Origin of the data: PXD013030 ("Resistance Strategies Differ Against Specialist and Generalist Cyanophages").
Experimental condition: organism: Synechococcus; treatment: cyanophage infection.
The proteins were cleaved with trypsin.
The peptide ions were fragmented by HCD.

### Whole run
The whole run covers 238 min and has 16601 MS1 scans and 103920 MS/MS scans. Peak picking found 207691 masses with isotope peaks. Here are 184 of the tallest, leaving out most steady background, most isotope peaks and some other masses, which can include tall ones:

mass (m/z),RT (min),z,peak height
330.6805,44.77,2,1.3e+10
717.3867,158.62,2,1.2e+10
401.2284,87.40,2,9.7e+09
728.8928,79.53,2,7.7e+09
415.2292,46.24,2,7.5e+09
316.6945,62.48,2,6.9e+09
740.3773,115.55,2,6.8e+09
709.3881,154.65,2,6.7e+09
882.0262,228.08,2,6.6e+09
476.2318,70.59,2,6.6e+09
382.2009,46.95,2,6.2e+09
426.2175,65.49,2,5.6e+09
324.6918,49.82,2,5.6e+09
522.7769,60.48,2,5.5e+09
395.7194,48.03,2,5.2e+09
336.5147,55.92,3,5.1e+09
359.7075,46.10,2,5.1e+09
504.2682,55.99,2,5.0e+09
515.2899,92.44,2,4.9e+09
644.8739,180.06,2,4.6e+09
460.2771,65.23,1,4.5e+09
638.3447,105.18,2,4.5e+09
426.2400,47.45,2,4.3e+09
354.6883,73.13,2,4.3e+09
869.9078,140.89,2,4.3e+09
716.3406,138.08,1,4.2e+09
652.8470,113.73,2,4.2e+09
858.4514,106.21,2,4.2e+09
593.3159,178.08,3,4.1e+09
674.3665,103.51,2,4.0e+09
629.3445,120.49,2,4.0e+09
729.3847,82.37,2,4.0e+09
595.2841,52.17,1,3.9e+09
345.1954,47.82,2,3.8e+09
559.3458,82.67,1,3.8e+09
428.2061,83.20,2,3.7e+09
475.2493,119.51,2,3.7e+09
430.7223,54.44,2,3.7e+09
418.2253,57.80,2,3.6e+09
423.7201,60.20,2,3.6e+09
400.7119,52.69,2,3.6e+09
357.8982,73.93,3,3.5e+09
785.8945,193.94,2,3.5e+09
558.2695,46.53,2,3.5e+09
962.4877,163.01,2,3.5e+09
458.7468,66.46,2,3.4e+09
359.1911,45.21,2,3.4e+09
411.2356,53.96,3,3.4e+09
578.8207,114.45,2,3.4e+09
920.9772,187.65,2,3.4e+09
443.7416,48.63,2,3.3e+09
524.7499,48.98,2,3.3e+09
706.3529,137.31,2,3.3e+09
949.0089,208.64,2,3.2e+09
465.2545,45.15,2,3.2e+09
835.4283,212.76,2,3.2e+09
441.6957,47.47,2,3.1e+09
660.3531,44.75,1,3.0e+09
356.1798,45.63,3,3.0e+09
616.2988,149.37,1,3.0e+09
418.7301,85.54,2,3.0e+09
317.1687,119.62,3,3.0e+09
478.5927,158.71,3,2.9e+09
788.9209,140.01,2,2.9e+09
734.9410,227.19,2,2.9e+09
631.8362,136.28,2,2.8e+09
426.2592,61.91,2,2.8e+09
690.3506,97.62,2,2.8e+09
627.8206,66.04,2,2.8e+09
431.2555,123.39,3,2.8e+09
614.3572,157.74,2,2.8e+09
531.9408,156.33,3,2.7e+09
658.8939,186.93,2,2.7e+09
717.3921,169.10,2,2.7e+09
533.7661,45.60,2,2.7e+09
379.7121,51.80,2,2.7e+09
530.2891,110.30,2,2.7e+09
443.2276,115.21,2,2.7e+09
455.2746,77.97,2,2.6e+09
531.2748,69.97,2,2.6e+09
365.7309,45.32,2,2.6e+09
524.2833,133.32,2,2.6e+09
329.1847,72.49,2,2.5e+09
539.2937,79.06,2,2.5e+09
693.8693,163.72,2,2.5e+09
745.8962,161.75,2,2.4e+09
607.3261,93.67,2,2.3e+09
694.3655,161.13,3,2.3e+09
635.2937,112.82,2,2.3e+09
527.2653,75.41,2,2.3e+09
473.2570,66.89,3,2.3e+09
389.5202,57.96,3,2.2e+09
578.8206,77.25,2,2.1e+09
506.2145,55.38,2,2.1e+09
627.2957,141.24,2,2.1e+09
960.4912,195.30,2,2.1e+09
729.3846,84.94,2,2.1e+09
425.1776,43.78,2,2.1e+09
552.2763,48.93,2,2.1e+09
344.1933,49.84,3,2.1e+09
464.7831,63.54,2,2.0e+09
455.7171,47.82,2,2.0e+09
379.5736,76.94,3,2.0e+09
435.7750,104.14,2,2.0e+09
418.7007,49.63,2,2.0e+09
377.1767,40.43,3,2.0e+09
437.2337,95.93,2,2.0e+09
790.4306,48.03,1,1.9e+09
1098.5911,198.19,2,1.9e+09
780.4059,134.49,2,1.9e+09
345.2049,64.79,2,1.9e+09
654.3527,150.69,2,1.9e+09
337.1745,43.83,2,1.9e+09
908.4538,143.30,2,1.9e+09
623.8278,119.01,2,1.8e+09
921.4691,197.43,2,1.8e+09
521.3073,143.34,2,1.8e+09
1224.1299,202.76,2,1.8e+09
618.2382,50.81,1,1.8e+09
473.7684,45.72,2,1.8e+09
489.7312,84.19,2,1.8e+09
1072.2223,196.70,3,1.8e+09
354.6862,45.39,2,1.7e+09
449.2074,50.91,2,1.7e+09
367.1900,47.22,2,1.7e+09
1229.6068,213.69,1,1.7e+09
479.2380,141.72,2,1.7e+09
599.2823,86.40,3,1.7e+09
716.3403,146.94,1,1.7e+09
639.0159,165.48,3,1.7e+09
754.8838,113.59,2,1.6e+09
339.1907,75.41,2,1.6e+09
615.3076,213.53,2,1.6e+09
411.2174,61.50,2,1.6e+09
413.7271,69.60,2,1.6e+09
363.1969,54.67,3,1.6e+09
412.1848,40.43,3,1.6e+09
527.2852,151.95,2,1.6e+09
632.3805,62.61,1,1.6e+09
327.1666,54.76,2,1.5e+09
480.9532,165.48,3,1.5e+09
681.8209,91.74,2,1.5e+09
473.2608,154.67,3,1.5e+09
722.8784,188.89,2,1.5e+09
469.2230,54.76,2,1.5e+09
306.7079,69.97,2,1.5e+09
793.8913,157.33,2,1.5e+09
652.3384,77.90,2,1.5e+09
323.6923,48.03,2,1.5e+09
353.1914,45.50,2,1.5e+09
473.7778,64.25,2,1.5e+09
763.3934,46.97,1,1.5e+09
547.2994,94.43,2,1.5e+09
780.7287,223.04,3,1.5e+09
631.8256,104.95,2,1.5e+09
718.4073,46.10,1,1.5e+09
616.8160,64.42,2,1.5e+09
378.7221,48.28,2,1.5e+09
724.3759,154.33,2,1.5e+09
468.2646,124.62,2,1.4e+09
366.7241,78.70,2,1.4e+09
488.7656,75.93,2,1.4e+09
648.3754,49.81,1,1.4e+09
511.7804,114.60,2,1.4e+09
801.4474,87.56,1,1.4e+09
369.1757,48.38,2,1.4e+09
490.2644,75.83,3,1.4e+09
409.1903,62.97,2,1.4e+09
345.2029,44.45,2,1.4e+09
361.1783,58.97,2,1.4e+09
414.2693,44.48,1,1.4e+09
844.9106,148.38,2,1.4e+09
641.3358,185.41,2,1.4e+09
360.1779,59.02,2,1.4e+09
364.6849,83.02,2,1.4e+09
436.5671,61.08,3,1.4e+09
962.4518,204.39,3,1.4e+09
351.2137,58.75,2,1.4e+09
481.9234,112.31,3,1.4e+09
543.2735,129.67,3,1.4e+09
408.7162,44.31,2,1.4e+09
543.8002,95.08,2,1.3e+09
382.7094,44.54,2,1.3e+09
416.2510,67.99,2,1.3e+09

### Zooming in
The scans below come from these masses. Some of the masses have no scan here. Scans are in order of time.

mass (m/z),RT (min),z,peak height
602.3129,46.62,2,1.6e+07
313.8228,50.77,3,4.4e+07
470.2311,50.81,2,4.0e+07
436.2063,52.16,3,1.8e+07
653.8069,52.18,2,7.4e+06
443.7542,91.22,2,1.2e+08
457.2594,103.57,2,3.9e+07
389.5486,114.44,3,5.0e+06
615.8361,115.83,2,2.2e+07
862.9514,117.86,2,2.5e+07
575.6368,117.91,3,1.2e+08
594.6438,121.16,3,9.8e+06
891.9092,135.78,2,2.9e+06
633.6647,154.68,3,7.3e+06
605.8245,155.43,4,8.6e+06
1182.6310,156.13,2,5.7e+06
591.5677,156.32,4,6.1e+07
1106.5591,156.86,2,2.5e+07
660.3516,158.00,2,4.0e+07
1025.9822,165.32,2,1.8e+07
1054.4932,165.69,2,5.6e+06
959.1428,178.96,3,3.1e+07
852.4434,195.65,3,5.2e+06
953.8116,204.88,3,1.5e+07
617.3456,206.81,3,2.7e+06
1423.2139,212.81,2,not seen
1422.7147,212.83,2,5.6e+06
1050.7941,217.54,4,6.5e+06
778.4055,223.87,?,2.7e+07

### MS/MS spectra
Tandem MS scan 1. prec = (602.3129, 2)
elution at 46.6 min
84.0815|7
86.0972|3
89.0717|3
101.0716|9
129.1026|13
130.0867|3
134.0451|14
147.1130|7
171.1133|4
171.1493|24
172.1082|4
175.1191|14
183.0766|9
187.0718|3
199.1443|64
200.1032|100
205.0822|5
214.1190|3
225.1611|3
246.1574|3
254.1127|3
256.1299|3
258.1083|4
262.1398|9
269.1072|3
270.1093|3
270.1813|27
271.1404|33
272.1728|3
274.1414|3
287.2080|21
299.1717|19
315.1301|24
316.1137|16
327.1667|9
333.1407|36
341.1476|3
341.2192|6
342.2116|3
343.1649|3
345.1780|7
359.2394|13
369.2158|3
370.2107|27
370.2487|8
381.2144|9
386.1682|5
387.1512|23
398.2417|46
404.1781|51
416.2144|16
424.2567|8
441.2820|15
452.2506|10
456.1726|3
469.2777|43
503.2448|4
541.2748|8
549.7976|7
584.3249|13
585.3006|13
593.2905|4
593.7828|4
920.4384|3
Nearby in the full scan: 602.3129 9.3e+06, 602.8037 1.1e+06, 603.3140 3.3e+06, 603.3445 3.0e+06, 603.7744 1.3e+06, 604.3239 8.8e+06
Fragment matches: none made
Best hit: unknown

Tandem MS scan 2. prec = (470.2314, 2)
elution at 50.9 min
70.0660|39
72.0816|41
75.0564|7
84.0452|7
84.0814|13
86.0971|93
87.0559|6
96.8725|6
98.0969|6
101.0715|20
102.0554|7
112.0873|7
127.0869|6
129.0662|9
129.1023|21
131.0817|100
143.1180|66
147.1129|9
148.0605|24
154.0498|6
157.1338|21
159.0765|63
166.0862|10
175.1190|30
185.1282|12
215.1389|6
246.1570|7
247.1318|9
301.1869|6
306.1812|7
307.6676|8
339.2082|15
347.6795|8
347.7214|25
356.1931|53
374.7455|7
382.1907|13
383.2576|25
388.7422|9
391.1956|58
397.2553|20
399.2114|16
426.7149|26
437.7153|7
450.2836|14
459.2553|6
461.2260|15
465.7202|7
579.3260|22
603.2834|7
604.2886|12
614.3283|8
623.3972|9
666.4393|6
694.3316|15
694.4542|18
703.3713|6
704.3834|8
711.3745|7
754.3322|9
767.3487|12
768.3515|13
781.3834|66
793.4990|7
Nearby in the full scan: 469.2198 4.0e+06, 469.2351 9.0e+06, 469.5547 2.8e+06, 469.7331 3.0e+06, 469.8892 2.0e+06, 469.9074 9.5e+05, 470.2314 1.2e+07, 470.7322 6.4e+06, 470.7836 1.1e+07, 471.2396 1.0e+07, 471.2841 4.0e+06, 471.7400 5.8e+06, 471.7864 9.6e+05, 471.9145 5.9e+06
Fragment matches: 175.1190 = y1 +R; 450.2836 = y3 +FK; 579.3260 = y4 +E; 347.6795 = y5^2+ +D; 781.3834 = y6 +S; 391.1956 = y6^2+; 426.7149 = y7^2+ +A; 159.0765 = b2 +SA; 382.1907 = y6-18^2+; 131.0817 = a2; 461.2260 = parent-18^2+; 84.0452 = imm. E-18; 84.0814 = imm. K-17; 102.0554 = imm. E; 112.0873 = imm. R-17
Best hit: SASDEFKR [very high]

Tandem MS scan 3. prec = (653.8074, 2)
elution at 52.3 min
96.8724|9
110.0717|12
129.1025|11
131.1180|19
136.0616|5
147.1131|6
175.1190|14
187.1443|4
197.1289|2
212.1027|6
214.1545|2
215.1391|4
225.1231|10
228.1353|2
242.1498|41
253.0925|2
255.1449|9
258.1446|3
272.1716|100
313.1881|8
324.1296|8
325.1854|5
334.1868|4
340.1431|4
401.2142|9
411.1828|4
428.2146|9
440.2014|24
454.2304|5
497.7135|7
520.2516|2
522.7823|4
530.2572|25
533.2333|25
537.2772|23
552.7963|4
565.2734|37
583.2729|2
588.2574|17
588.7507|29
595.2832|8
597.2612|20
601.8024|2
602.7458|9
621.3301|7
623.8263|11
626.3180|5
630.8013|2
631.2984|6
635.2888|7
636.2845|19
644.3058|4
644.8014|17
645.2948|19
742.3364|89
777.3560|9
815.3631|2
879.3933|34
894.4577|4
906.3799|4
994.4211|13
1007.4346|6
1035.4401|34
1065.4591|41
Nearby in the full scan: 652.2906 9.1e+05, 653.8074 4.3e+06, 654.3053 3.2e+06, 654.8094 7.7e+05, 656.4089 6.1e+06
Fragment matches: 175.1190 = y1 +R; 272.1716 = y2 +P; 401.2142 = y3 +E; 530.2572 = y4 +E; 742.3364 = y6 +PD; 879.3933 = y7 +H; 440.2014 = y7^2+; 994.4211 = y8 +D; 497.7135 = y8^2+; 1065.4591 = y9 +A; 533.2333 = y9^2+; 597.2612 = y10^2+ +Q; 242.1498 = b2 +IQ; 313.1881 = b3 +A; 428.2146 = b4 +D; 565.2734 = b5 +H; 777.3560 = b7 +PD; 1035.4401 = b9 +EE; 255.1449 = y2-17; 588.2574 = y10-18^2+; 588.7507 = y10-17^2+; 225.1231 = b2-17; 411.1828 = b4-17; 214.1545 = a2; 537.2772 = a5; 644.8014 = parent-18^2+; 253.0925 = int DH; 324.1296 = int ADH; 110.0717 = imm. H
Best hit: IQADHPDEEPR [very high]

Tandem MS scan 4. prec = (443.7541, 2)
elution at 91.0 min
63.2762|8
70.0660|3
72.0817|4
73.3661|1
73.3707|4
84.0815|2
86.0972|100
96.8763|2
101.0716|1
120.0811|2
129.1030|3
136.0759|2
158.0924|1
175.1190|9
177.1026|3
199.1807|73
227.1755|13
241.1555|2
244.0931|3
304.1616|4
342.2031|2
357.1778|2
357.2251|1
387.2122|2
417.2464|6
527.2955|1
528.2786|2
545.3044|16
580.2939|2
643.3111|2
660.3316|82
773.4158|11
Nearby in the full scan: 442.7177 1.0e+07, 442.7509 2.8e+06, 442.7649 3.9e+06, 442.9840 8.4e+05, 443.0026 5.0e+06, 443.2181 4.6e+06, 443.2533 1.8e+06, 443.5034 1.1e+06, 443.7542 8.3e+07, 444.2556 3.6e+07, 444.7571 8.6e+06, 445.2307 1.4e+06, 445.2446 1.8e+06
Fragment matches: 175.1190 = y1 +R; 304.1616 = y2 +E; 417.2464 = y3 +L; 545.3044 = y4 +Q; 660.3316 = y5 +D; 773.4158 = y6 +I; 387.2122 = y6^2+; 227.1755 = b2 +LI; 342.2031 = b3 +D; 158.0924 = y1-17; 527.2955 = y4-18; 528.2786 = y4-17; 643.3111 = y5-17; 199.1807 = a2; 244.0931 = int DQ; 357.1778 = int IDQ; 86.0972 = imm. L/I; 101.0716 = imm. Q
Best hit: LIDQLER [very high]

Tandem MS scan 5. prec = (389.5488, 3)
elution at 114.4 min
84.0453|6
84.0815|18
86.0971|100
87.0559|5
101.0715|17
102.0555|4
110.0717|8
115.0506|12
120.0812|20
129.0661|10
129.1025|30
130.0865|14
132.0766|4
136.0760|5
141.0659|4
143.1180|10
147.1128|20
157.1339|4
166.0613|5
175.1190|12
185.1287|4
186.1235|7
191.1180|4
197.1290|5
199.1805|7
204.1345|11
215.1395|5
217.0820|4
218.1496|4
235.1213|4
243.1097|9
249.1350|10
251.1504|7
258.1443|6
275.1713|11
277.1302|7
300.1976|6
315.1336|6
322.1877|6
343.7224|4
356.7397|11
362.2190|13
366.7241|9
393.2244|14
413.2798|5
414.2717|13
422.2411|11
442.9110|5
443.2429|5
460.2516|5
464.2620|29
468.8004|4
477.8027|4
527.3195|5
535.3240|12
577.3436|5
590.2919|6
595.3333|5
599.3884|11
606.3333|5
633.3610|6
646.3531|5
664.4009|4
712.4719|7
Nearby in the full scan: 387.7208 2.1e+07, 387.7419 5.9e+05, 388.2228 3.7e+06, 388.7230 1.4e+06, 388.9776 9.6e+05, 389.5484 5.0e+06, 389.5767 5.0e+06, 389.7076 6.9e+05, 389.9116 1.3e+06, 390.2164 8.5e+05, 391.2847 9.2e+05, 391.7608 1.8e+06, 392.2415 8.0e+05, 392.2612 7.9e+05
Fragment matches: 175.1190 = y1 +R; 322.1877 = y2 +F; 393.2244 = y3 +A; 464.2620 = y4 +A; 577.3436 = y5 +L; 590.2919 = b5; 84.0453 = imm. Q-17; 84.0815 = imm. K-17; 86.0971 = imm. L/I; 101.0715 = imm. Q; 120.0812 = imm. F
Best hit: FKQDALAAFR [very high]

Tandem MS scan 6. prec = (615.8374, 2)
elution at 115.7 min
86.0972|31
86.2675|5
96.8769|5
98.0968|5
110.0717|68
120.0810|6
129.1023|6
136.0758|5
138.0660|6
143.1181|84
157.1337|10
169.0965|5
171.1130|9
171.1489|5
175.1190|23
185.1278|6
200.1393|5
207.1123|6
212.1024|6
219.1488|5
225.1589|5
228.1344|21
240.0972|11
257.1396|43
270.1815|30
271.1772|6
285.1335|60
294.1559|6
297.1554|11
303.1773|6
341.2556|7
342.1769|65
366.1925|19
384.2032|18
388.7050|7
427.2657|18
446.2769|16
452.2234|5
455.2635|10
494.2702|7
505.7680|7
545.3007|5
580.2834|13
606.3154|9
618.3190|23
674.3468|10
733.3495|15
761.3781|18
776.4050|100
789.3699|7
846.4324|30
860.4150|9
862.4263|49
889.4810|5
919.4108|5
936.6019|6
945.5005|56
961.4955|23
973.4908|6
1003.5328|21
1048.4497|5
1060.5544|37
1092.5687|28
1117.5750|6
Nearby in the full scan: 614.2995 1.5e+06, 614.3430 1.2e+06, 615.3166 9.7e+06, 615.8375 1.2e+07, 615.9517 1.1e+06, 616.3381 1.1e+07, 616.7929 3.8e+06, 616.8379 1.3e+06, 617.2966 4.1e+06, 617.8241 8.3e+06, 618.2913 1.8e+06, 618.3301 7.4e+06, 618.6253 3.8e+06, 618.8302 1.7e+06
Fragment matches: 175.1190 = y1 +R; 303.1773 = y2 +Q; 545.3007 = y4 +LE; 674.3468 = y5 +E; 761.3781 = y6 +S; 862.4263 = y7 +T; 961.4955 = y8 +V; 1060.5544 = y9 +V; 1117.5750 = y10 +G; 171.1130 = b2 +LG; 270.1815 = b3 +V; 143.1181 = a2; 86.0972 = imm. L/I
Best hit: LGVVTSELEQR [very high]
Likely co-fragmented peptide: HFVLDGDASLR (2+, m/z 615.32): 285.1335 = b2; 384.2032 = b3; 618.3190 = y6; 733.3495 = y7; 846.4324 = y8; 945.5005 = y9; 1092.5687 = y10

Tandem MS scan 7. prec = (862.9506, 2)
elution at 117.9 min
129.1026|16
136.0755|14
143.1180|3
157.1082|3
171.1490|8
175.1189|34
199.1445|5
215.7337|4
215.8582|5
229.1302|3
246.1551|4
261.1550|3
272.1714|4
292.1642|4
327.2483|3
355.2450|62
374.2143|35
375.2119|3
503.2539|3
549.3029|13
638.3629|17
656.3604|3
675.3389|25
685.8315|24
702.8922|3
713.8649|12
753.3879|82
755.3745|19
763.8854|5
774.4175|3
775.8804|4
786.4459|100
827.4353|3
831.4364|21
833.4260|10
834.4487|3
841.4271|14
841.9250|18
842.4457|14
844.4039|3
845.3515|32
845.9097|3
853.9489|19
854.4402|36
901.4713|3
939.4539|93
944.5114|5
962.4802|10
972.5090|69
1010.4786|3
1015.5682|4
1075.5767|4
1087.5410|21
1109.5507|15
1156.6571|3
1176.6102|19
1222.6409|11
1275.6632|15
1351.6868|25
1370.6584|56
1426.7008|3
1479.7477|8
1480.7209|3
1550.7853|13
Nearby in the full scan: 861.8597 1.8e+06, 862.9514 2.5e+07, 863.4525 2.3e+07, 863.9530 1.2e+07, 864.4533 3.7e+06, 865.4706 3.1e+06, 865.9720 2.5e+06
Fragment matches: 175.1189 = y1 +R; 246.1551 = y2 +A; 374.2143 = y3 +Q; 503.2539 = y4 +E; 786.4459 = y7 +AVL; 901.4713 = y8 +D; 972.5090 = y9 +A; 1087.5410 = y10 +D; 1370.6584 = y13 +PGE; 685.8315 = y13^2+; 763.8854 = y14^2+ +R; 199.1445 = b2 +VV; 355.2450 = b3 +R; 638.3629 = b6 +PGE; 753.3879 = b7 +D; 939.4539 = b9 +AD; 1010.4786 = b10 +A; 1109.5507 = b11 +V; 1222.6409 = b12 +L; 1351.6868 = b13 +E; 1479.7477 = b14 +Q; 1550.7853 = b15 +A; 157.1082 = y1-18; 229.1302 = y2-17; 755.3745 = y14-17^2+; 171.1490 = a2; 327.2483 = a3; 853.9489 = parent-18^2+; 854.4402 = parent-17^2+
Best hit: VVRPGEDADAVLEQAR [very high]

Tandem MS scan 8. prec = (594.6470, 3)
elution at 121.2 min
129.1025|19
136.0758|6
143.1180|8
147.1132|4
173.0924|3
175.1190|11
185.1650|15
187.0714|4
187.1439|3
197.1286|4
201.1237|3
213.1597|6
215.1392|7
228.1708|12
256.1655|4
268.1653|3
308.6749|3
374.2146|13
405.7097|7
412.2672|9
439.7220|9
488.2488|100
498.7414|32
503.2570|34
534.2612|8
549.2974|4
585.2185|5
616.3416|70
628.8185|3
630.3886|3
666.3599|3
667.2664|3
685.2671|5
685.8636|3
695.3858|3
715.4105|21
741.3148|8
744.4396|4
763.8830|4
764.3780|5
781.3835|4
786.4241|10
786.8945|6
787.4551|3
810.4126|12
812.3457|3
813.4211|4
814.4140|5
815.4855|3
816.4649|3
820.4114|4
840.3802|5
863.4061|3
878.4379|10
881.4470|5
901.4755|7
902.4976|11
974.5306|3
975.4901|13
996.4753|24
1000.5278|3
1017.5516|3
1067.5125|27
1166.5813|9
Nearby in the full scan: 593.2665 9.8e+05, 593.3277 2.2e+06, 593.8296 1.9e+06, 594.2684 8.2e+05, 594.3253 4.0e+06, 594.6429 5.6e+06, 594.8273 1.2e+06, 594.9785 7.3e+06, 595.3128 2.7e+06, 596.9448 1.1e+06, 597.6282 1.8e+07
Against scan 7, this peptide measures about 57.03 Da heavier. The peaks in common include that scan's y1, y3, y4, y8 and y14^2+. Shifted by that mass: that scan's b3 to 412.2672, b6 to 695.3858, b7 to 810.4126, b9 to 996.4753, b10 to 1067.5125.
Fragment matches: 175.1190 = y1 +R; 374.2146 = y3 +QA; 503.2570 = y4 +E; 616.3416 = y5 +L; 308.6749 = y5^2+; 715.4105 = y6 +V; 901.4755 = y8 +DA; 763.8830 = y14^2+; 813.4211 = y15^2+ +V; 256.1655 = b2 +(cam)-VV; 412.2672 = b3 +R; 695.3858 = b6 +PGE; 810.4126 = b7 +D; 405.7097 = b7^2+; 881.4470 = b8 +A; 996.4753 = b9 +D; 498.7414 = b9^2+; 1067.5125 = b10 +A; 534.2612 = b10^2+; 1166.5813 = b11 +V; 129.1025 = a1; 228.1708 = a2; 185.1650 = int VL-28; 187.0714 = int GE; 213.1597 = int VL; 585.2185 = int PGEDAD; 764.3780 = y14^2+ isotope
Best hit: (cam)-VVRPGEDADAVLEQAR [moderate]

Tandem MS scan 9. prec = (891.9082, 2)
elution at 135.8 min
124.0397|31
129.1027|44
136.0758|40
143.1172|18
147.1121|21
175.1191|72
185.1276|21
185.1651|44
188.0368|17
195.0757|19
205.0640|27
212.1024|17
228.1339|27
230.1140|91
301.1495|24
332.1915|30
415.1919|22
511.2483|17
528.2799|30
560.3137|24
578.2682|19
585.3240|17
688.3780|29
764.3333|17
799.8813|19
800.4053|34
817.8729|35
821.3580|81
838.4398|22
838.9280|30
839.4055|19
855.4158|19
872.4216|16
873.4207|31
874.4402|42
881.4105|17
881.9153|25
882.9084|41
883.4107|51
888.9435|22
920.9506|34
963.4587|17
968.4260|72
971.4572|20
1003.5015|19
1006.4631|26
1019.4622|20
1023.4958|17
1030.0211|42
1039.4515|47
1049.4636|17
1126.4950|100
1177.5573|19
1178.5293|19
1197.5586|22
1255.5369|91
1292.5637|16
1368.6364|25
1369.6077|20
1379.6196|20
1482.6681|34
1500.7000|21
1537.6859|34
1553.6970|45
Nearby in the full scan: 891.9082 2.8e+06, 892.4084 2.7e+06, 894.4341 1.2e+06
Fragment matches: 175.1191 = y1 +R; 578.2682 = y5; 764.3333 = y7 +GE; 821.3580 = y8 +G; 968.4260 = y9 +F; 1039.4515 = y10 +A; 1126.4950 = y11 +S; 1255.5369 = y12 +E; 1368.6364 = y13 +L; 1482.6681 = y14 +N; 1553.6970 = y15 +A; 230.1140 = b2 +TQ; 301.1495 = b3 +A; 415.1919 = b4 +N; 528.2799 = b5 +L; 1019.4622 = b10; 1292.5637 = b13 +GES; 212.1024 = b2-18; 511.2483 = b5-17; 882.9084 = parent-18^2+; 883.4107 = parent-17^2+; 228.1339 = int NL
Best hit: TQANLESAFGGESMANR [very high]

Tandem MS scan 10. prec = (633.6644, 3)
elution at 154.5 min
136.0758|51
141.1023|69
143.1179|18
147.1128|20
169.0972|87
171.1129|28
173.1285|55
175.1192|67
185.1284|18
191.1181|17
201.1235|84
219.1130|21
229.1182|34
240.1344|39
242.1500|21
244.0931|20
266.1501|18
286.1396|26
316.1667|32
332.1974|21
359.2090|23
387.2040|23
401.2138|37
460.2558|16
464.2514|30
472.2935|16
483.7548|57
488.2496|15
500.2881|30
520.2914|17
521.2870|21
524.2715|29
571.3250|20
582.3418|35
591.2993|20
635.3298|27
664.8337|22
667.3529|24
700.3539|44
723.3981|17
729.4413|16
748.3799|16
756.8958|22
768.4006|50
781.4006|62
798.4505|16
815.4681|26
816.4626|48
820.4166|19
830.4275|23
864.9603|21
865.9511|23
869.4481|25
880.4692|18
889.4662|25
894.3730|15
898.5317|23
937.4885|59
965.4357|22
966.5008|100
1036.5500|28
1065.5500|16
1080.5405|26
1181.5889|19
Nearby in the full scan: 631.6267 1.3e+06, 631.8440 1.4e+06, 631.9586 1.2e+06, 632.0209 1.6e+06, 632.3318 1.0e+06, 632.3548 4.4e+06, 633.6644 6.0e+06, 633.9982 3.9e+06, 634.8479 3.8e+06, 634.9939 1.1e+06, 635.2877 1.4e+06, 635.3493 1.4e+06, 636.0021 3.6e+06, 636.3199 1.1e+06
Fragment matches: 175.1192 = y1 +R; 667.3529 = y5; 768.4006 = y6 +T; 869.4481 = y7 +T; 966.5008 = y8 +P; 483.7548 = y8^2+; 1080.5405 = y9 +N; 1181.5889 = y10 +T; 591.2993 = y10^2+; 664.8337 = y11^2+ +F; 700.3539 = y12^2+ +A; 756.8958 = y13^2+ +L; 830.4275 = y14^2+ +F; 865.9511 = y15^2+ +A; 169.0972 = b2 +AP; 240.1344 = b3 +A; 387.2040 = b4 +F; 500.2881 = b5 +L; 571.3250 = b6 +A; 748.3799 = y13-17^2+; 141.1023 = a2; 359.2090 = a4; 472.2935 = a5; 185.1284 = int LA; 191.1181 = int AF-28; 219.1130 = int AF; 316.1667 = int PAF; 332.1974 = int AFL; 136.0758 = imm. Y
Best hit: APAFLAFTNPTTNSYKR [very high]

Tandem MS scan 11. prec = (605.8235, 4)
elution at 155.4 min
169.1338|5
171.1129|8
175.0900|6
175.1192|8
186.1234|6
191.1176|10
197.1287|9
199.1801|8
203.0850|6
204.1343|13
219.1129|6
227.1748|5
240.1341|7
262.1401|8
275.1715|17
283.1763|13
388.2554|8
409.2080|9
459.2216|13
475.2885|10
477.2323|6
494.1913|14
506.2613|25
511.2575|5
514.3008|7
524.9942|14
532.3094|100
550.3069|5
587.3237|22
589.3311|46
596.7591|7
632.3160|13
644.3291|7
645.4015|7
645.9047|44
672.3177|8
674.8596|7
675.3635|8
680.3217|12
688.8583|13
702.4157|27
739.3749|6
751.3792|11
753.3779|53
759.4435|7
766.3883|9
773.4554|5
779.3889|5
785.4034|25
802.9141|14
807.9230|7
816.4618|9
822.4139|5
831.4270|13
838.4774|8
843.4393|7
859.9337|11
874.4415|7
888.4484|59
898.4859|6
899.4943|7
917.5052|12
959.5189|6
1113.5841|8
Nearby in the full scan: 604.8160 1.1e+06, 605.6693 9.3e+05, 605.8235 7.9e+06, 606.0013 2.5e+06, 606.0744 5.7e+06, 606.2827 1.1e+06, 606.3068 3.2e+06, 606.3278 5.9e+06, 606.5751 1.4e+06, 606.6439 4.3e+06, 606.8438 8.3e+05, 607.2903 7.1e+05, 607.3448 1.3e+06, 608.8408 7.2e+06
Fragment matches: 204.1343 = y2 +GK; 275.1715 = y3 +A; 388.2554 = y4 +L; 475.2885 = y5 +S; 532.3094 = y6 +G; 645.4015 = y7 +L; 702.4157 = y8 +G; 759.4435 = y9 +G; 816.4618 = y10 +G; 219.1129 = b2 +AF; 632.3160 = b11^2+; 688.8583 = b12^2+ +I; 753.3779 = b13^2+ +E; 802.9141 = b14^2+ +V; 831.4270 = b15^2+ +G; 859.9337 = b16^2+ +G; 888.4484 = b17^2+ +G; 186.1234 = y2-18; 514.3008 = y6-18; 822.4139 = b15-18^2+; 191.1176 = a2; 171.1129 = int GI; 199.1801 = int LL-28; 227.1748 = int LL
Best hit: AFSQH(cam)LLNTHGIEVGGGLGSLAGK [very low]; or AFSQHLLNTH(cam)GIEVGGGLGSLAGK [very low]; or (cam)-AFSQHLLNTHGIEVGGGLGSLAGK [very low]

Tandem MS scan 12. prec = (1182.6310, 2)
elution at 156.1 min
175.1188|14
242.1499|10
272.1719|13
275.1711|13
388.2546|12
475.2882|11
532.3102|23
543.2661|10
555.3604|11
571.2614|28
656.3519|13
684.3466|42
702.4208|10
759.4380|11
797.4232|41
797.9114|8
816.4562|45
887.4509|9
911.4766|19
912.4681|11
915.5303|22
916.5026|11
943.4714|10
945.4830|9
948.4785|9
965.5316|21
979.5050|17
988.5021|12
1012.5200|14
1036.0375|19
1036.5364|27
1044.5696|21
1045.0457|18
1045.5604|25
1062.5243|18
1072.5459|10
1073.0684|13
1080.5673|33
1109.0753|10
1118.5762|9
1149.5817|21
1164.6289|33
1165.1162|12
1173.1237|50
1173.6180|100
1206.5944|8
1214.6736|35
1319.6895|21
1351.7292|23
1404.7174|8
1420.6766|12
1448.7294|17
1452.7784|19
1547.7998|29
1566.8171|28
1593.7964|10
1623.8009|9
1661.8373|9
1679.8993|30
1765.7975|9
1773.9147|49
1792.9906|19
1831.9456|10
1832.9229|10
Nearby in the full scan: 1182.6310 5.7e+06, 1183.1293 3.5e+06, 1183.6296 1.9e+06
Fragment matches: 275.1711 = y3 +AGK; 388.2546 = y4 +L; 475.2882 = y5 +S; 532.3102 = y6 +G; 702.4208 = y8 +GL; 759.4380 = y9 +G; 816.4562 = y10 +G; 915.5303 = y11 +V; 1044.5696 = y12 +E; 1214.6736 = y14 +GI; 1351.7292 = y15 +H; 1452.7784 = y16 +T; 1566.8171 = y17 +N; 1679.8993 = y18 +L; 1792.9906 = y19 +L; 965.5316 = y20^2+ +H; 1073.0684 = y22^2+ +SQ; 571.2614 = b5; 684.3466 = b6 +L; 797.4232 = b7 +L; 911.4766 = b8 +N; 1012.5200 = b9 +T; 1149.5817 = b10 +H; 1206.5944 = b11 +G; 1319.6895 = b12 +I; 1448.7294 = b13 +E; 1547.7998 = b14 +V; 1661.8373 = b16 +GG; 1831.9456 = b18 +GL; 988.5021 = b20^2+ +GS; 1045.0457 = b21^2+ +L; 1080.5673 = b22^2+ +A; 1109.0753 = b23^2+ +G; 979.5050 = b20-18^2+; 1036.0375 = b21-18^2+; 1036.5364 = b21-17^2+; 543.2661 = a5; 656.3519 = a6; 1173.1237 = parent-18^2+; 1173.6180 = parent-17^2+; 242.1499 = int LAG
Best hit: AFSQHLLNTHGIEVGGGLGSLAGK with an M+1 precursor [very high]

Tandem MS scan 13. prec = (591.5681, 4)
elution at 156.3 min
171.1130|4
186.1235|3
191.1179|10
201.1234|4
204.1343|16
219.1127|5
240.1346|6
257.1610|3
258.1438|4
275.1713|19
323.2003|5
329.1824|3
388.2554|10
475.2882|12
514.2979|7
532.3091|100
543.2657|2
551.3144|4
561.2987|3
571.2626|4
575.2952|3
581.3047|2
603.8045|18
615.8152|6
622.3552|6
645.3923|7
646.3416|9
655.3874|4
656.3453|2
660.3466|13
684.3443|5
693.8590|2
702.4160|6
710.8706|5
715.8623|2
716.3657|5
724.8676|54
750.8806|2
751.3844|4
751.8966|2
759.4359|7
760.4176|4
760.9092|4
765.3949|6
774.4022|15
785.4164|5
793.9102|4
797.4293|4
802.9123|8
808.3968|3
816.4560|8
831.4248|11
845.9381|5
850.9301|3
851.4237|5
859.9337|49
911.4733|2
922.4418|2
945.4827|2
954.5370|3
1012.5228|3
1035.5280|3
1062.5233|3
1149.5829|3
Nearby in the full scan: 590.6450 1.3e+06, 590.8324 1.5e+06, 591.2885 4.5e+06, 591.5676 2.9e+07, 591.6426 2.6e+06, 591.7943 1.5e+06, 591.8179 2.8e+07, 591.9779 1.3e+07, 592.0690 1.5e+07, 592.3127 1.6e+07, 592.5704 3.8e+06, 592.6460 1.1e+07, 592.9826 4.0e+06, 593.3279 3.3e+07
Fragment matches: 204.1343 = y2 +GK; 275.1713 = y3 +A; 388.2554 = y4 +L; 475.2882 = y5 +S; 532.3091 = y6 +G; 645.3923 = y7 +L; 323.2003 = y7^2+; 702.4160 = y8 +G; 759.4359 = y9 +G; 816.4560 = y10 +G; 219.1127 = b2 +AF; 571.2626 = b5 +SQH; 684.3443 = b6 +L; 797.4293 = b7 +L; 911.4733 = b8 +N; 1012.5228 = b9 +T; 1149.5829 = b10 +H; 575.2952 = b10^2+; 603.8045 = b11^2+ +G; 660.3466 = b12^2+ +I; 724.8676 = b13^2+ +E; 774.4022 = b14^2+ +V; 802.9123 = b15^2+ +G; 831.4248 = b16^2+ +G; 859.9337 = b17^2+ +G; 186.1235 = y2-18; 257.1610 = y3-18; 258.1438 = y3-17; 514.2979 = y6-18; 715.8623 = b13-18^2+; 765.3949 = b14-18^2+; 793.9102 = b15-18^2+; 850.9301 = b17-18^2+; 851.4237 = b17-17^2+; 191.1179 = a2; 543.2657 = a5; 171.1130 = int GI; 201.1234 = int SL; 329.1824 = int LNT
Best hit: AFSQHLLNTHGIEVGGGLGSLAGK [very high]

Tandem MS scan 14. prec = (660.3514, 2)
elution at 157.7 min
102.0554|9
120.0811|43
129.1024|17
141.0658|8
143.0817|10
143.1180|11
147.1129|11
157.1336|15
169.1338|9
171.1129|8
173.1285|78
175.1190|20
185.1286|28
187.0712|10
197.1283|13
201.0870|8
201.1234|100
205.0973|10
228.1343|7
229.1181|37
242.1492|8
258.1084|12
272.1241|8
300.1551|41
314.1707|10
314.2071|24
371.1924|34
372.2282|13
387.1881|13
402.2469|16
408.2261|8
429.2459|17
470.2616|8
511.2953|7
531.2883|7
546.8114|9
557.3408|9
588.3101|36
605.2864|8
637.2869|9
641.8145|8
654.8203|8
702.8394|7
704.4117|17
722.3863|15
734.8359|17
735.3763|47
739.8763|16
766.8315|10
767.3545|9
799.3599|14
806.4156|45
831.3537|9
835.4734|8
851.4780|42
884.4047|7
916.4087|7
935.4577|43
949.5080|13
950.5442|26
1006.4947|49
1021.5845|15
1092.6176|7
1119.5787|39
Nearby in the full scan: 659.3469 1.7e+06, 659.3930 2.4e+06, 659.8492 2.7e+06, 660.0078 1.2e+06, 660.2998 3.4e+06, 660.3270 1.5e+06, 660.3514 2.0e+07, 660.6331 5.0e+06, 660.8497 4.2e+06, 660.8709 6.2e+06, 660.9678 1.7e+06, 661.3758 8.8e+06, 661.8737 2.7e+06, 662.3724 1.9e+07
Fragment matches: 175.1190 = y1 +R; 402.2469 = y4 +AGV; 531.2883 = y5 +E; 588.3101 = y6 +G; 735.3763 = y7 +F; 806.4156 = y8 +A; 935.4577 = y9 +E; 1006.4947 = y10 +A; 1119.5787 = y11 +L; 201.1234 = b2 +TV; 314.2071 = b3 +L; 173.1285 = a2; 157.1336 = int LA-28; 185.1286 = int LA; 187.0712 = int GE; 201.0870 = int AE; 205.0973 = int FG; 228.1343 = int AGV; 258.1084 = int GEA; 272.1241 = int AEA; 314.1707 = int LAE; 102.0554 = imm. E; 120.0811 = imm. F
Best hit: TVLAEAFGEAGVR [very high]

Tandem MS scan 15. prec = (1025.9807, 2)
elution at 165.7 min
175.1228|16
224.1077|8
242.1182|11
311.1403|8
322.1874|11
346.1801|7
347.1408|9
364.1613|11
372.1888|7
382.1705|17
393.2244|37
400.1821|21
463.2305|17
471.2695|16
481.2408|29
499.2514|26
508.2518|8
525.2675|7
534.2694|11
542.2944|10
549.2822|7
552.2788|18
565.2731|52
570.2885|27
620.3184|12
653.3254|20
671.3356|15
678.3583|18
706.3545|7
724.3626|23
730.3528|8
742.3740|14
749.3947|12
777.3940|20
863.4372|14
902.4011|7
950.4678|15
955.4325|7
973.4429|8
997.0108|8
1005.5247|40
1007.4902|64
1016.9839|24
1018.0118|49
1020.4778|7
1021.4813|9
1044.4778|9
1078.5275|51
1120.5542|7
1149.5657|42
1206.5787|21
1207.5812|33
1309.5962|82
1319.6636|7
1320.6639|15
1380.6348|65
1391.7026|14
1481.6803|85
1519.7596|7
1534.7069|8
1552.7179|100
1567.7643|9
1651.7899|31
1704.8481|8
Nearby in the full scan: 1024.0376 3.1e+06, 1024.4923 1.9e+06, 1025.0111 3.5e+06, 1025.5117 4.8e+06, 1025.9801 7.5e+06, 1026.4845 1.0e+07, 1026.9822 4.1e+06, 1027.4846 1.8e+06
Fragment matches: 322.1874 = y2 +FR; 393.2244 = y3 +A; 508.2518 = y4 +D; 565.2731 = y5 +G; 678.3583 = y6 +I; 749.3947 = y7 +A; 863.4372 = y8 +N; 950.4678 = y9 +S; 1007.4902 = y10 +G; 1078.5275 = y11 +A; 1149.5657 = y12 +A; 1309.5962 = y13 +C(cam); 1380.6348 = y14 +A; 1481.6803 = y15 +T; 1552.7179 = y16 +A; 1651.7899 = y17 +V; 400.1821 = b5; 499.2514 = b6 +V; 570.2885 = b7 +A; 671.3356 = b8 +T; 742.3740 = b9 +A; 902.4011 = b10 +C(cam); 973.4429 = b11 +A; 1044.4778 = b12 +A; 1534.7069 = y16-18; 382.1705 = b5-18; 481.2408 = b6-18; 552.2788 = b7-18; 653.3254 = b8-18; 724.3626 = b9-18; 955.4325 = b11-18; 372.1888 = a5; 542.2944 = a7; 1016.9839 = parent-18^2+
Best hit: GPSSAVATAC(cam)AAGSNAIGDAFR [high]

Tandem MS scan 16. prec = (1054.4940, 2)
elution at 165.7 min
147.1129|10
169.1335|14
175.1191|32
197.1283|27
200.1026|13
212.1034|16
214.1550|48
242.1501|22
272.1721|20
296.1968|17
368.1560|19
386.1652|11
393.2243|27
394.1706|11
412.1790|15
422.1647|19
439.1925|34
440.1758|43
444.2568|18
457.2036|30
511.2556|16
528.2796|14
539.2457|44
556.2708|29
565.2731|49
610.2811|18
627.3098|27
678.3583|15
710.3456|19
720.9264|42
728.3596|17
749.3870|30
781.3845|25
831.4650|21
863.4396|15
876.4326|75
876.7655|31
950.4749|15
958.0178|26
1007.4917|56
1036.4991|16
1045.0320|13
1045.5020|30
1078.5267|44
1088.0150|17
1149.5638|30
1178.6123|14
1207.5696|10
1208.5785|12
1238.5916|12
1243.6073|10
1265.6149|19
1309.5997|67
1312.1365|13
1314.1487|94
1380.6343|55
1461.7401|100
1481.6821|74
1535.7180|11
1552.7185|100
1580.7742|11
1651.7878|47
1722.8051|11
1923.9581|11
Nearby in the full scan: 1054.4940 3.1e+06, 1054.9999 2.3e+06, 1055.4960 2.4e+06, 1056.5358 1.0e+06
Fragment matches: 175.1191 = y1 +R; 393.2243 = y3 +AF; 565.2731 = y5 +GD; 678.3583 = y6 +I; 749.3870 = y7 +A; 863.4396 = y8 +N; 950.4749 = y9 +S; 1007.4917 = y10 +G; 1078.5267 = y11 +A; 1149.5638 = y12 +A; 1309.5997 = y13 +C(cam); 1380.6343 = y14 +A; 1481.6821 = y15 +T; 1552.7185 = y16 +A; 1651.7878 = y17 +V; 212.1034 = b2 +(cam)-GP; 386.1652 = b4 +SS; 457.2036 = b5 +A; 556.2708 = b6 +V; 627.3098 = b7 +A; 728.3596 = b8 +T; 368.1560 = b4-18; 439.1925 = b5-18; 710.3456 = b8-18; 781.3845 = b9-18; 528.2796 = a6; 200.1026 = int AAG; 242.1501 = int AVA
Best hit: (cam)-GPSSAVATAC(cam)AAGSNAIGDAFR [very low]

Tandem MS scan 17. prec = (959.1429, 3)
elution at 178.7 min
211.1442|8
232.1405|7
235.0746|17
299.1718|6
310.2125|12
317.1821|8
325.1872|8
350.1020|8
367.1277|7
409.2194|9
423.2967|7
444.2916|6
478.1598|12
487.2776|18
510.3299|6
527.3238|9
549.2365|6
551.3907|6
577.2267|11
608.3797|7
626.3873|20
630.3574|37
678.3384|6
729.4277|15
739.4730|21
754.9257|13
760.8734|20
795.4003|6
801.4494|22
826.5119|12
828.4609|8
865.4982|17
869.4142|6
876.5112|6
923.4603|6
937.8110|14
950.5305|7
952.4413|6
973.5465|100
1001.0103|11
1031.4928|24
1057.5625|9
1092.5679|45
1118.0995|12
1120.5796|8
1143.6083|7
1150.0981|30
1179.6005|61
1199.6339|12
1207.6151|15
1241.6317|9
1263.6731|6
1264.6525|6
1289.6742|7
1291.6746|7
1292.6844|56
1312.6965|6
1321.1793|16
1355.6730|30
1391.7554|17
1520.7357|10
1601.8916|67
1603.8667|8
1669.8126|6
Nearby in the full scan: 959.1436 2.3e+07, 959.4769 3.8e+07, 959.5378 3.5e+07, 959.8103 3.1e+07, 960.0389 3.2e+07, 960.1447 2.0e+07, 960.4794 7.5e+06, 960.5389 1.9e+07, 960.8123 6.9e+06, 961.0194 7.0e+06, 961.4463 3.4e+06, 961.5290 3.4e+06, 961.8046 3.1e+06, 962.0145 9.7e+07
Fragment matches: 232.1405 = y2 +GR; 444.2916 = y4 +VL; 630.3574 = y6 +GE; 729.4277 = y7 +V; 973.5465 = y9 +PF; 487.2776 = y9^2+; 1120.5796 = y10 +M(ox); 1207.6151 = y11 +S; 1520.7357 = y14 +PSE; 760.8734 = y14^2+; 1001.0103 = y18^2+; 1057.5625 = y19^2+ +L; 1150.0981 = y21^2+ +NA; 1199.6339 = y22^2+ +V; 1263.6731 = y23^2+ +Q; 1321.1793 = y24^2+ +D; 235.0746 = b2 +SM(ox); 350.1020 = b3 +D; 478.1598 = b4 +Q; 577.2267 = b5 +V; 1031.4928 = b9; 1241.6317 = b11 +PL; 1355.6730 = b12 +N; 678.3384 = b12^2+; 1118.0995 = y21-64^2+; 1291.6746 = b12-64; 869.4142 = b16-18^2+; 549.2365 = a5; 937.8110 = parent-64^3+; 211.1442 = int PL; 299.1718 = int NAL; 325.1872 = int PLN
Best hit: SM(ox)DQVNALRPLNPSESM(ox)PFVGEVLGR [very high]

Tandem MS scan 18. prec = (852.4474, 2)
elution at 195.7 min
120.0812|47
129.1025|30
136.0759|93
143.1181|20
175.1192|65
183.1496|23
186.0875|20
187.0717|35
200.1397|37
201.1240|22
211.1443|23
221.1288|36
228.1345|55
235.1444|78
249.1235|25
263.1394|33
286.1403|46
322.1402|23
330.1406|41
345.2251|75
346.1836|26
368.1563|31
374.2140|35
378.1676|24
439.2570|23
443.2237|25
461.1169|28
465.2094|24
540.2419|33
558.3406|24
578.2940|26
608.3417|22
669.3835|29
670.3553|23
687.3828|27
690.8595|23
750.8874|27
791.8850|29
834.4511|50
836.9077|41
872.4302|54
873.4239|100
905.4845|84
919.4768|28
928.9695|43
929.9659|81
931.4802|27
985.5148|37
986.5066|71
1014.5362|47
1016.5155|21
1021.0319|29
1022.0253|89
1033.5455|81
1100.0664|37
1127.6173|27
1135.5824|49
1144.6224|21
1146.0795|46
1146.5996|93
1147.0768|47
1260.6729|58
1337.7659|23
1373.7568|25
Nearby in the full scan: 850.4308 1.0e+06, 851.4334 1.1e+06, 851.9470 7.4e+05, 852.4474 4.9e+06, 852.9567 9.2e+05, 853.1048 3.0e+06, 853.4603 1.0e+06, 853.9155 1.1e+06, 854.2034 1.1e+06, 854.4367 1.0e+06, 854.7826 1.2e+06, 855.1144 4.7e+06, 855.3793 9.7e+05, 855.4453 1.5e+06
Fragment matches: 175.1192 = y1 +R; 374.2140 = y3 +AQ; 558.3406 = y5 +AL; 687.3828 = y6 +E; 834.4511 = y7 +F; 905.4845 = y8 +A; 1033.5455 = y9 +Q; 1260.6729 = y11 +NL; 1373.7568 = y12 +L; 330.1406 = b4; 443.2237 = b5 +L; 670.3553 = b7 +NL; 1016.5155 = b10 +QAF; 540.2419 = b6-17; 120.0812 = imm. F
Best hit: SGGQLNLQAFEALAQR with an M+1 precursor [very high]

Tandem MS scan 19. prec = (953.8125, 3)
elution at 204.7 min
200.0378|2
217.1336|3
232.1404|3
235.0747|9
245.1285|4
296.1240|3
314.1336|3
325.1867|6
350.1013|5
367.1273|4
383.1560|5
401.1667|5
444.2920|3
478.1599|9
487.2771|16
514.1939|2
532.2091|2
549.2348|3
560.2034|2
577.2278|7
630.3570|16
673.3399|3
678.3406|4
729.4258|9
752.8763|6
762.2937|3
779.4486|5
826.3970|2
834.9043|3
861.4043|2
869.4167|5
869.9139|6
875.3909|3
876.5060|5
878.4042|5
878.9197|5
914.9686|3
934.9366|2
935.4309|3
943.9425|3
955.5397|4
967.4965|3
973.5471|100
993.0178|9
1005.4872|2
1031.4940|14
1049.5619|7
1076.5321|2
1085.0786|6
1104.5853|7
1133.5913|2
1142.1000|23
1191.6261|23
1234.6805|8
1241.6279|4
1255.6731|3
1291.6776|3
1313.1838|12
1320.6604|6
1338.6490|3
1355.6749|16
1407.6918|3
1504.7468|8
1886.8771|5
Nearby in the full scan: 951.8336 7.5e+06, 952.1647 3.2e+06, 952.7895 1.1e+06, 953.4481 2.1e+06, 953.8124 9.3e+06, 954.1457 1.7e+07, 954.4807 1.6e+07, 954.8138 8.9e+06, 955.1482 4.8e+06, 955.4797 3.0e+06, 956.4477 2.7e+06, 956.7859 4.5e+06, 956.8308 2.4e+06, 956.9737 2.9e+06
Compared with scan 17, the neutral mass is about 15.99 Da lighter. Recurring here: scan 17's b12, b12^2+, y2, y4, y6, y7, y9 and y9^2+. Moved by the same mass, divided by the ion's charge: that scan's y10 to 1104.5853, y11 to 1191.6261, y14 to 1504.7468, y14^2+ to 752.8763, y18^2+ to 993.0178.
Fragment matches: 232.1404 = y2 +GR; 444.2920 = y4 +VL; 630.3570 = y6 +GE; 729.4258 = y7 +V; 973.5471 = y9 +PF; 487.2771 = y9^2+; 1104.5853 = y10 +M; 1191.6261 = y11 +S; 1320.6604 = y12 +E; 1407.6918 = y13 +S; 1504.7468 = y14 +P; 752.8763 = y14^2+; 914.9686 = y17^2+ +PLN; 993.0178 = y18^2+ +R; 1049.5619 = y19^2+ +L; 1085.0786 = y20^2+ +A; 1142.1000 = y21^2+ +N; 1255.6731 = y23^2+ +QV; 1313.1838 = y24^2+ +D; 235.0747 = b2 +SM(ox); 350.1013 = b3 +D; 478.1599 = b4 +Q; 577.2278 = b5 +V; 875.3909 = b8 +NAL; 1031.4940 = b9 +R; 1241.6279 = b11 +PL; 1355.6749 = b12 +N; 678.3406 = b12^2+; 834.9043 = b15^2+ +PSE; 1886.8771 = b17 +SM; 943.9425 = b17^2+; 955.5397 = y9-18; 1133.5913 = y21-17^2+; 560.2034 = b5-17; 967.4965 = b9-64; 1291.6776 = b12-64; 1338.6490 = b12-17; 826.3970 = b15-17^2+; 869.4167 = b16-18^2+; 869.9139 = b16-17^2+; 934.9366 = b17-18^2+; 935.4309 = b17-17^2+; 549.2348 = a5; 217.1336 = int PF-28; 245.1285 = int PF; 296.1240 = int PSE-18; 314.1336 = int PSE; 325.1867 = int PLN; 401.1667 = int PSES; 532.2091 = int PSESM
Best hit: SM(ox)DQVNALRPLNPSESMPFVGEVLGR [very high]

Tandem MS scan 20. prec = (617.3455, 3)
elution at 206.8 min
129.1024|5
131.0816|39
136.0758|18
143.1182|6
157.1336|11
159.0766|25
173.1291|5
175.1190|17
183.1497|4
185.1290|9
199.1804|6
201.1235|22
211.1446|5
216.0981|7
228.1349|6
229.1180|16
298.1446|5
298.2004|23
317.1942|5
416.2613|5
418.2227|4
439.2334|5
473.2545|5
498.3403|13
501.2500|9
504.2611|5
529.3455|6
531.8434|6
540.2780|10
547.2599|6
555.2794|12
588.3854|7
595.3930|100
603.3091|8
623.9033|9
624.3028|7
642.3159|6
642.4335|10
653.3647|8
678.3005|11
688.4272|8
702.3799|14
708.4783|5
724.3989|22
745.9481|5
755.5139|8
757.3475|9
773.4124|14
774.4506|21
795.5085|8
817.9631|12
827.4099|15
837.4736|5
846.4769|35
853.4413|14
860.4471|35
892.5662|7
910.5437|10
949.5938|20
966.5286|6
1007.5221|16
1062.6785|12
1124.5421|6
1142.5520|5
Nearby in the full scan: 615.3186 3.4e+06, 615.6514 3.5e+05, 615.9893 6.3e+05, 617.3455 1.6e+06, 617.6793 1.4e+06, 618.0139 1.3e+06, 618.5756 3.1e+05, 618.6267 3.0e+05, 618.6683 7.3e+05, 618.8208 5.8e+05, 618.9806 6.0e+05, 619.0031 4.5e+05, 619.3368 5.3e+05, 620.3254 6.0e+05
Fragment matches: 175.1190 = y1 +R; 317.1942 = y3 +AA; 416.2613 = y4 +V; 529.3455 = y5 +L; 642.4335 = y6 +L; 755.5139 = y7 +L; 892.5662 = y8 +H; 949.5938 = y9 +G; 1062.6785 = y10 +L; 531.8434 = y10^2+; 588.3854 = y11^2+ +L; 623.9033 = y12^2+ +A; 688.4272 = y13^2+ +E; 774.4506 = y15^2+ +GD; 817.9631 = y16^2+ +S; 846.4769 = y17^2+ +G; 159.0766 = b2 +SA; 216.0981 = b3 +G; 837.4736 = y17-18^2+; 131.0816 = a2
Best hit: SAGSGDEALLGHLLLVAAR [very high]

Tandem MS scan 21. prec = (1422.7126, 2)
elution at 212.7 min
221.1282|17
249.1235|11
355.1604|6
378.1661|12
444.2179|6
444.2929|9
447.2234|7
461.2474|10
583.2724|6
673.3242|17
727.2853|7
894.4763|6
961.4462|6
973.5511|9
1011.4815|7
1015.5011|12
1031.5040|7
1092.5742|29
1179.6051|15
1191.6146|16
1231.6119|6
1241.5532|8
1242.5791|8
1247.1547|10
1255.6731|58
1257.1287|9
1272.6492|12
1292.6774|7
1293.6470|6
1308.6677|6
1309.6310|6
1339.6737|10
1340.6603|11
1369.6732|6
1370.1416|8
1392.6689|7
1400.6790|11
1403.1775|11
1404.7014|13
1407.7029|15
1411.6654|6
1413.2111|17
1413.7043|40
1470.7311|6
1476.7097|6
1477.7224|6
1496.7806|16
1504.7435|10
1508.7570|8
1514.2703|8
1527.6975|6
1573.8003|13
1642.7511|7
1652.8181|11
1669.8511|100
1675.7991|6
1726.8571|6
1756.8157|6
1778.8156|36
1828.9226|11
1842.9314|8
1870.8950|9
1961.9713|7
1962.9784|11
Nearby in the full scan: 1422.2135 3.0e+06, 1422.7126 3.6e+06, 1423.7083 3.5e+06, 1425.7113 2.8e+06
Fragment matches: 444.2929 = y4; 973.5511 = y9; 1191.6146 = y11 +SM; 1407.7029 = y13 +SE; 1504.7435 = y14 +P; 1828.9226 = y17 +PLN; 1255.6731 = y23^2+; 1015.5011 = b9; 1339.6737 = b12 +PLN; 1652.8181 = b15 +PSE; 1870.8950 = b17 +SM; 1247.1547 = y23-17^2+; 1369.6732 = y25-18^2+; 1413.2111 = parent-18^2+; 1413.7043 = parent-17^2+
Best hit: SMDQVNALRPLNPSESMPFVGEVLGR with an M+1 precursor [high]

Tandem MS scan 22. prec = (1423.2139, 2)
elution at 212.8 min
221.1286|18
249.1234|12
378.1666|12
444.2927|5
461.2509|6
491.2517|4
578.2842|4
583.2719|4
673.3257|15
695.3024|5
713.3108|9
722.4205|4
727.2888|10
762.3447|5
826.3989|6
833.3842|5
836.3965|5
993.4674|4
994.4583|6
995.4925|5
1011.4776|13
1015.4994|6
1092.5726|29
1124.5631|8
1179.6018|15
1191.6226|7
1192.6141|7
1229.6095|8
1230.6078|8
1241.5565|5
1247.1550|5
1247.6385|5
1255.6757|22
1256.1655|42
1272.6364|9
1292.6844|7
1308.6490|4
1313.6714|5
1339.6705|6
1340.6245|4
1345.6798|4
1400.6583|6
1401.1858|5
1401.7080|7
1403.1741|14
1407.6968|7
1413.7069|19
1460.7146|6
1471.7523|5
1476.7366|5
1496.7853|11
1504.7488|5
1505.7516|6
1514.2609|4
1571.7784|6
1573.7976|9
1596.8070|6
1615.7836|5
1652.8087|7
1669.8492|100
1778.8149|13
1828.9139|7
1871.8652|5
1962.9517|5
Fragment matches: 444.2927 = y4; 1191.6226 = y11; 1407.6968 = y13 +SE; 1504.7488 = y14 +P; 1828.9139 = y17 +PLN; 1255.6757 = y23^2+; 1015.4994 = b9; 1339.6705 = b12 +PLN; 1652.8087 = b15 +PSE; 1247.1550 = y23-17^2+; 1505.7516 = b14-18; 1413.7069 = parent-17^2+
Best hit: SMDQVNALRPLNPSESMPFVGEVLGR with an M+2 precursor [low]

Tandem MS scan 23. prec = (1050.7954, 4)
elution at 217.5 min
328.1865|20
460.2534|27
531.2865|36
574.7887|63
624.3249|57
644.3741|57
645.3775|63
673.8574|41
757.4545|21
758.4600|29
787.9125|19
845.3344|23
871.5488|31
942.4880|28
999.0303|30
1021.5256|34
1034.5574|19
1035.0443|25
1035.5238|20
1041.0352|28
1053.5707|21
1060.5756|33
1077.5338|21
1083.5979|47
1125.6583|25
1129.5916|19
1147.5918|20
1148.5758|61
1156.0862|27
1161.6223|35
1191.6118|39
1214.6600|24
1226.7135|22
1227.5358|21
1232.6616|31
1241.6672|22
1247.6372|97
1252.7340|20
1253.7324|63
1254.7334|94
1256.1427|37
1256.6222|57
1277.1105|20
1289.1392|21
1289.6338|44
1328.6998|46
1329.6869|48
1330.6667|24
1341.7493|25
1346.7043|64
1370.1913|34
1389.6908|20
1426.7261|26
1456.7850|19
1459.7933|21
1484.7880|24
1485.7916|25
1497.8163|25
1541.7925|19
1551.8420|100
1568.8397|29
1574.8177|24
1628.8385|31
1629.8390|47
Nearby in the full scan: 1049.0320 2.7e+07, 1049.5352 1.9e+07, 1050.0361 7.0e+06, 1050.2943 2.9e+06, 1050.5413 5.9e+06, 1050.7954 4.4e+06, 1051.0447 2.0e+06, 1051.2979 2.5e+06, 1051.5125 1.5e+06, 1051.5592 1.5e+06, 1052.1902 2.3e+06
Fragment matches: 1083.5979 = y9; 1241.6672 = y11 +GT; 1328.6998 = y12 +S; 1484.7880 = y14 +GV; 942.4880 = y18^2+; 999.0303 = y19^2+ +I; 1034.5574 = y20^2+ +A; 1156.0862 = y22^2+ +DQ; 1191.6118 = y23^2+ +A; 1256.1427 = y24^2+ +E; 1370.1913 = y26^2+ +DI; 1426.7261 = y27^2+ +I; 1077.5338 = b10; 1148.5758 = b11 +A; 574.7887 = b11^2+; 1247.6372 = b12 +V; 624.3249 = b12^2+; 1346.7043 = b13 +V; 673.8574 = b13^2+; 1459.7933 = b14 +I; 1574.8177 = b15 +D; 787.9125 = b15^2+; 1329.6869 = b13-17; 328.1865 = int VID; 1485.7916 = y14 isotope
Best hit: VINELDGHAQAVVIDIEADQAIAEQAGVSGTPTVQLFHNK with an M+2 precursor [high]

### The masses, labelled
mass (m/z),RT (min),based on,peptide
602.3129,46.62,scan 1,unlabelled
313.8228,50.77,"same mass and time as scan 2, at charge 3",SASDEFKR
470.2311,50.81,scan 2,SASDEFKR
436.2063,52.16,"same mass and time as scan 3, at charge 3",IQADHPDEEPR
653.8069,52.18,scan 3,IQADHPDEEPR
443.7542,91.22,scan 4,LIDQLER
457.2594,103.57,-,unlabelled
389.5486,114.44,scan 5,FKQDALAAFR
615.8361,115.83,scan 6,LGVVTSELEQR
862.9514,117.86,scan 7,VVRPGEDADAVLEQAR
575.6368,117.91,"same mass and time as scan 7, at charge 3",VVRPGEDADAVLEQAR
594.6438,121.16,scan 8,(cam)-VVRPGEDADAVLEQAR (uncertain)
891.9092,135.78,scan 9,TQANLESAFGGESMANR
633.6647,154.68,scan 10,APAFLAFTNPTTNSYKR
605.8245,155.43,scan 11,AFSQH(cam)LLNTHGIEVGGGLGSLAGK (only a guess)
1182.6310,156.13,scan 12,AFSQHLLNTHGIEVGGGLGSLAGK with an M+1 precursor
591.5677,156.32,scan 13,AFSQHLLNTHGIEVGGGLGSLAGK
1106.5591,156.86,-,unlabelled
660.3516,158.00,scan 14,TVLAEAFGEAGVR
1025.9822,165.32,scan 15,GPSSAVATAC(cam)AAGSNAIGDAFR
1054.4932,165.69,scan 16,(cam)-GPSSAVATAC(cam)AAGSNAIGDAFR (only a guess)
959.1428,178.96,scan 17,SM(ox)DQVNALRPLNPSESM(ox)PFVGEVLGR
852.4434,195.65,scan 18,SGGQLNLQAFEALAQR with an M+1 precursor
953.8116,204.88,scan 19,SM(ox)DQVNALRPLNPSESMPFVGEVLGR
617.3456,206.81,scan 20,SAGSGDEALLGHLLLVAAR
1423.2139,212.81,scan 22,SMDQVNALRPLNPSESMPFVGEVLGR with an M+2 precursor (uncertain)
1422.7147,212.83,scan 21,SMDQVNALRPLNPSESMPFVGEVLGR with an M+1 precursor
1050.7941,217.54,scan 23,VINELDGHAQAVVIDIEADQAIAEQAGVSGTPTVQLFHNK with an M+2 precursor
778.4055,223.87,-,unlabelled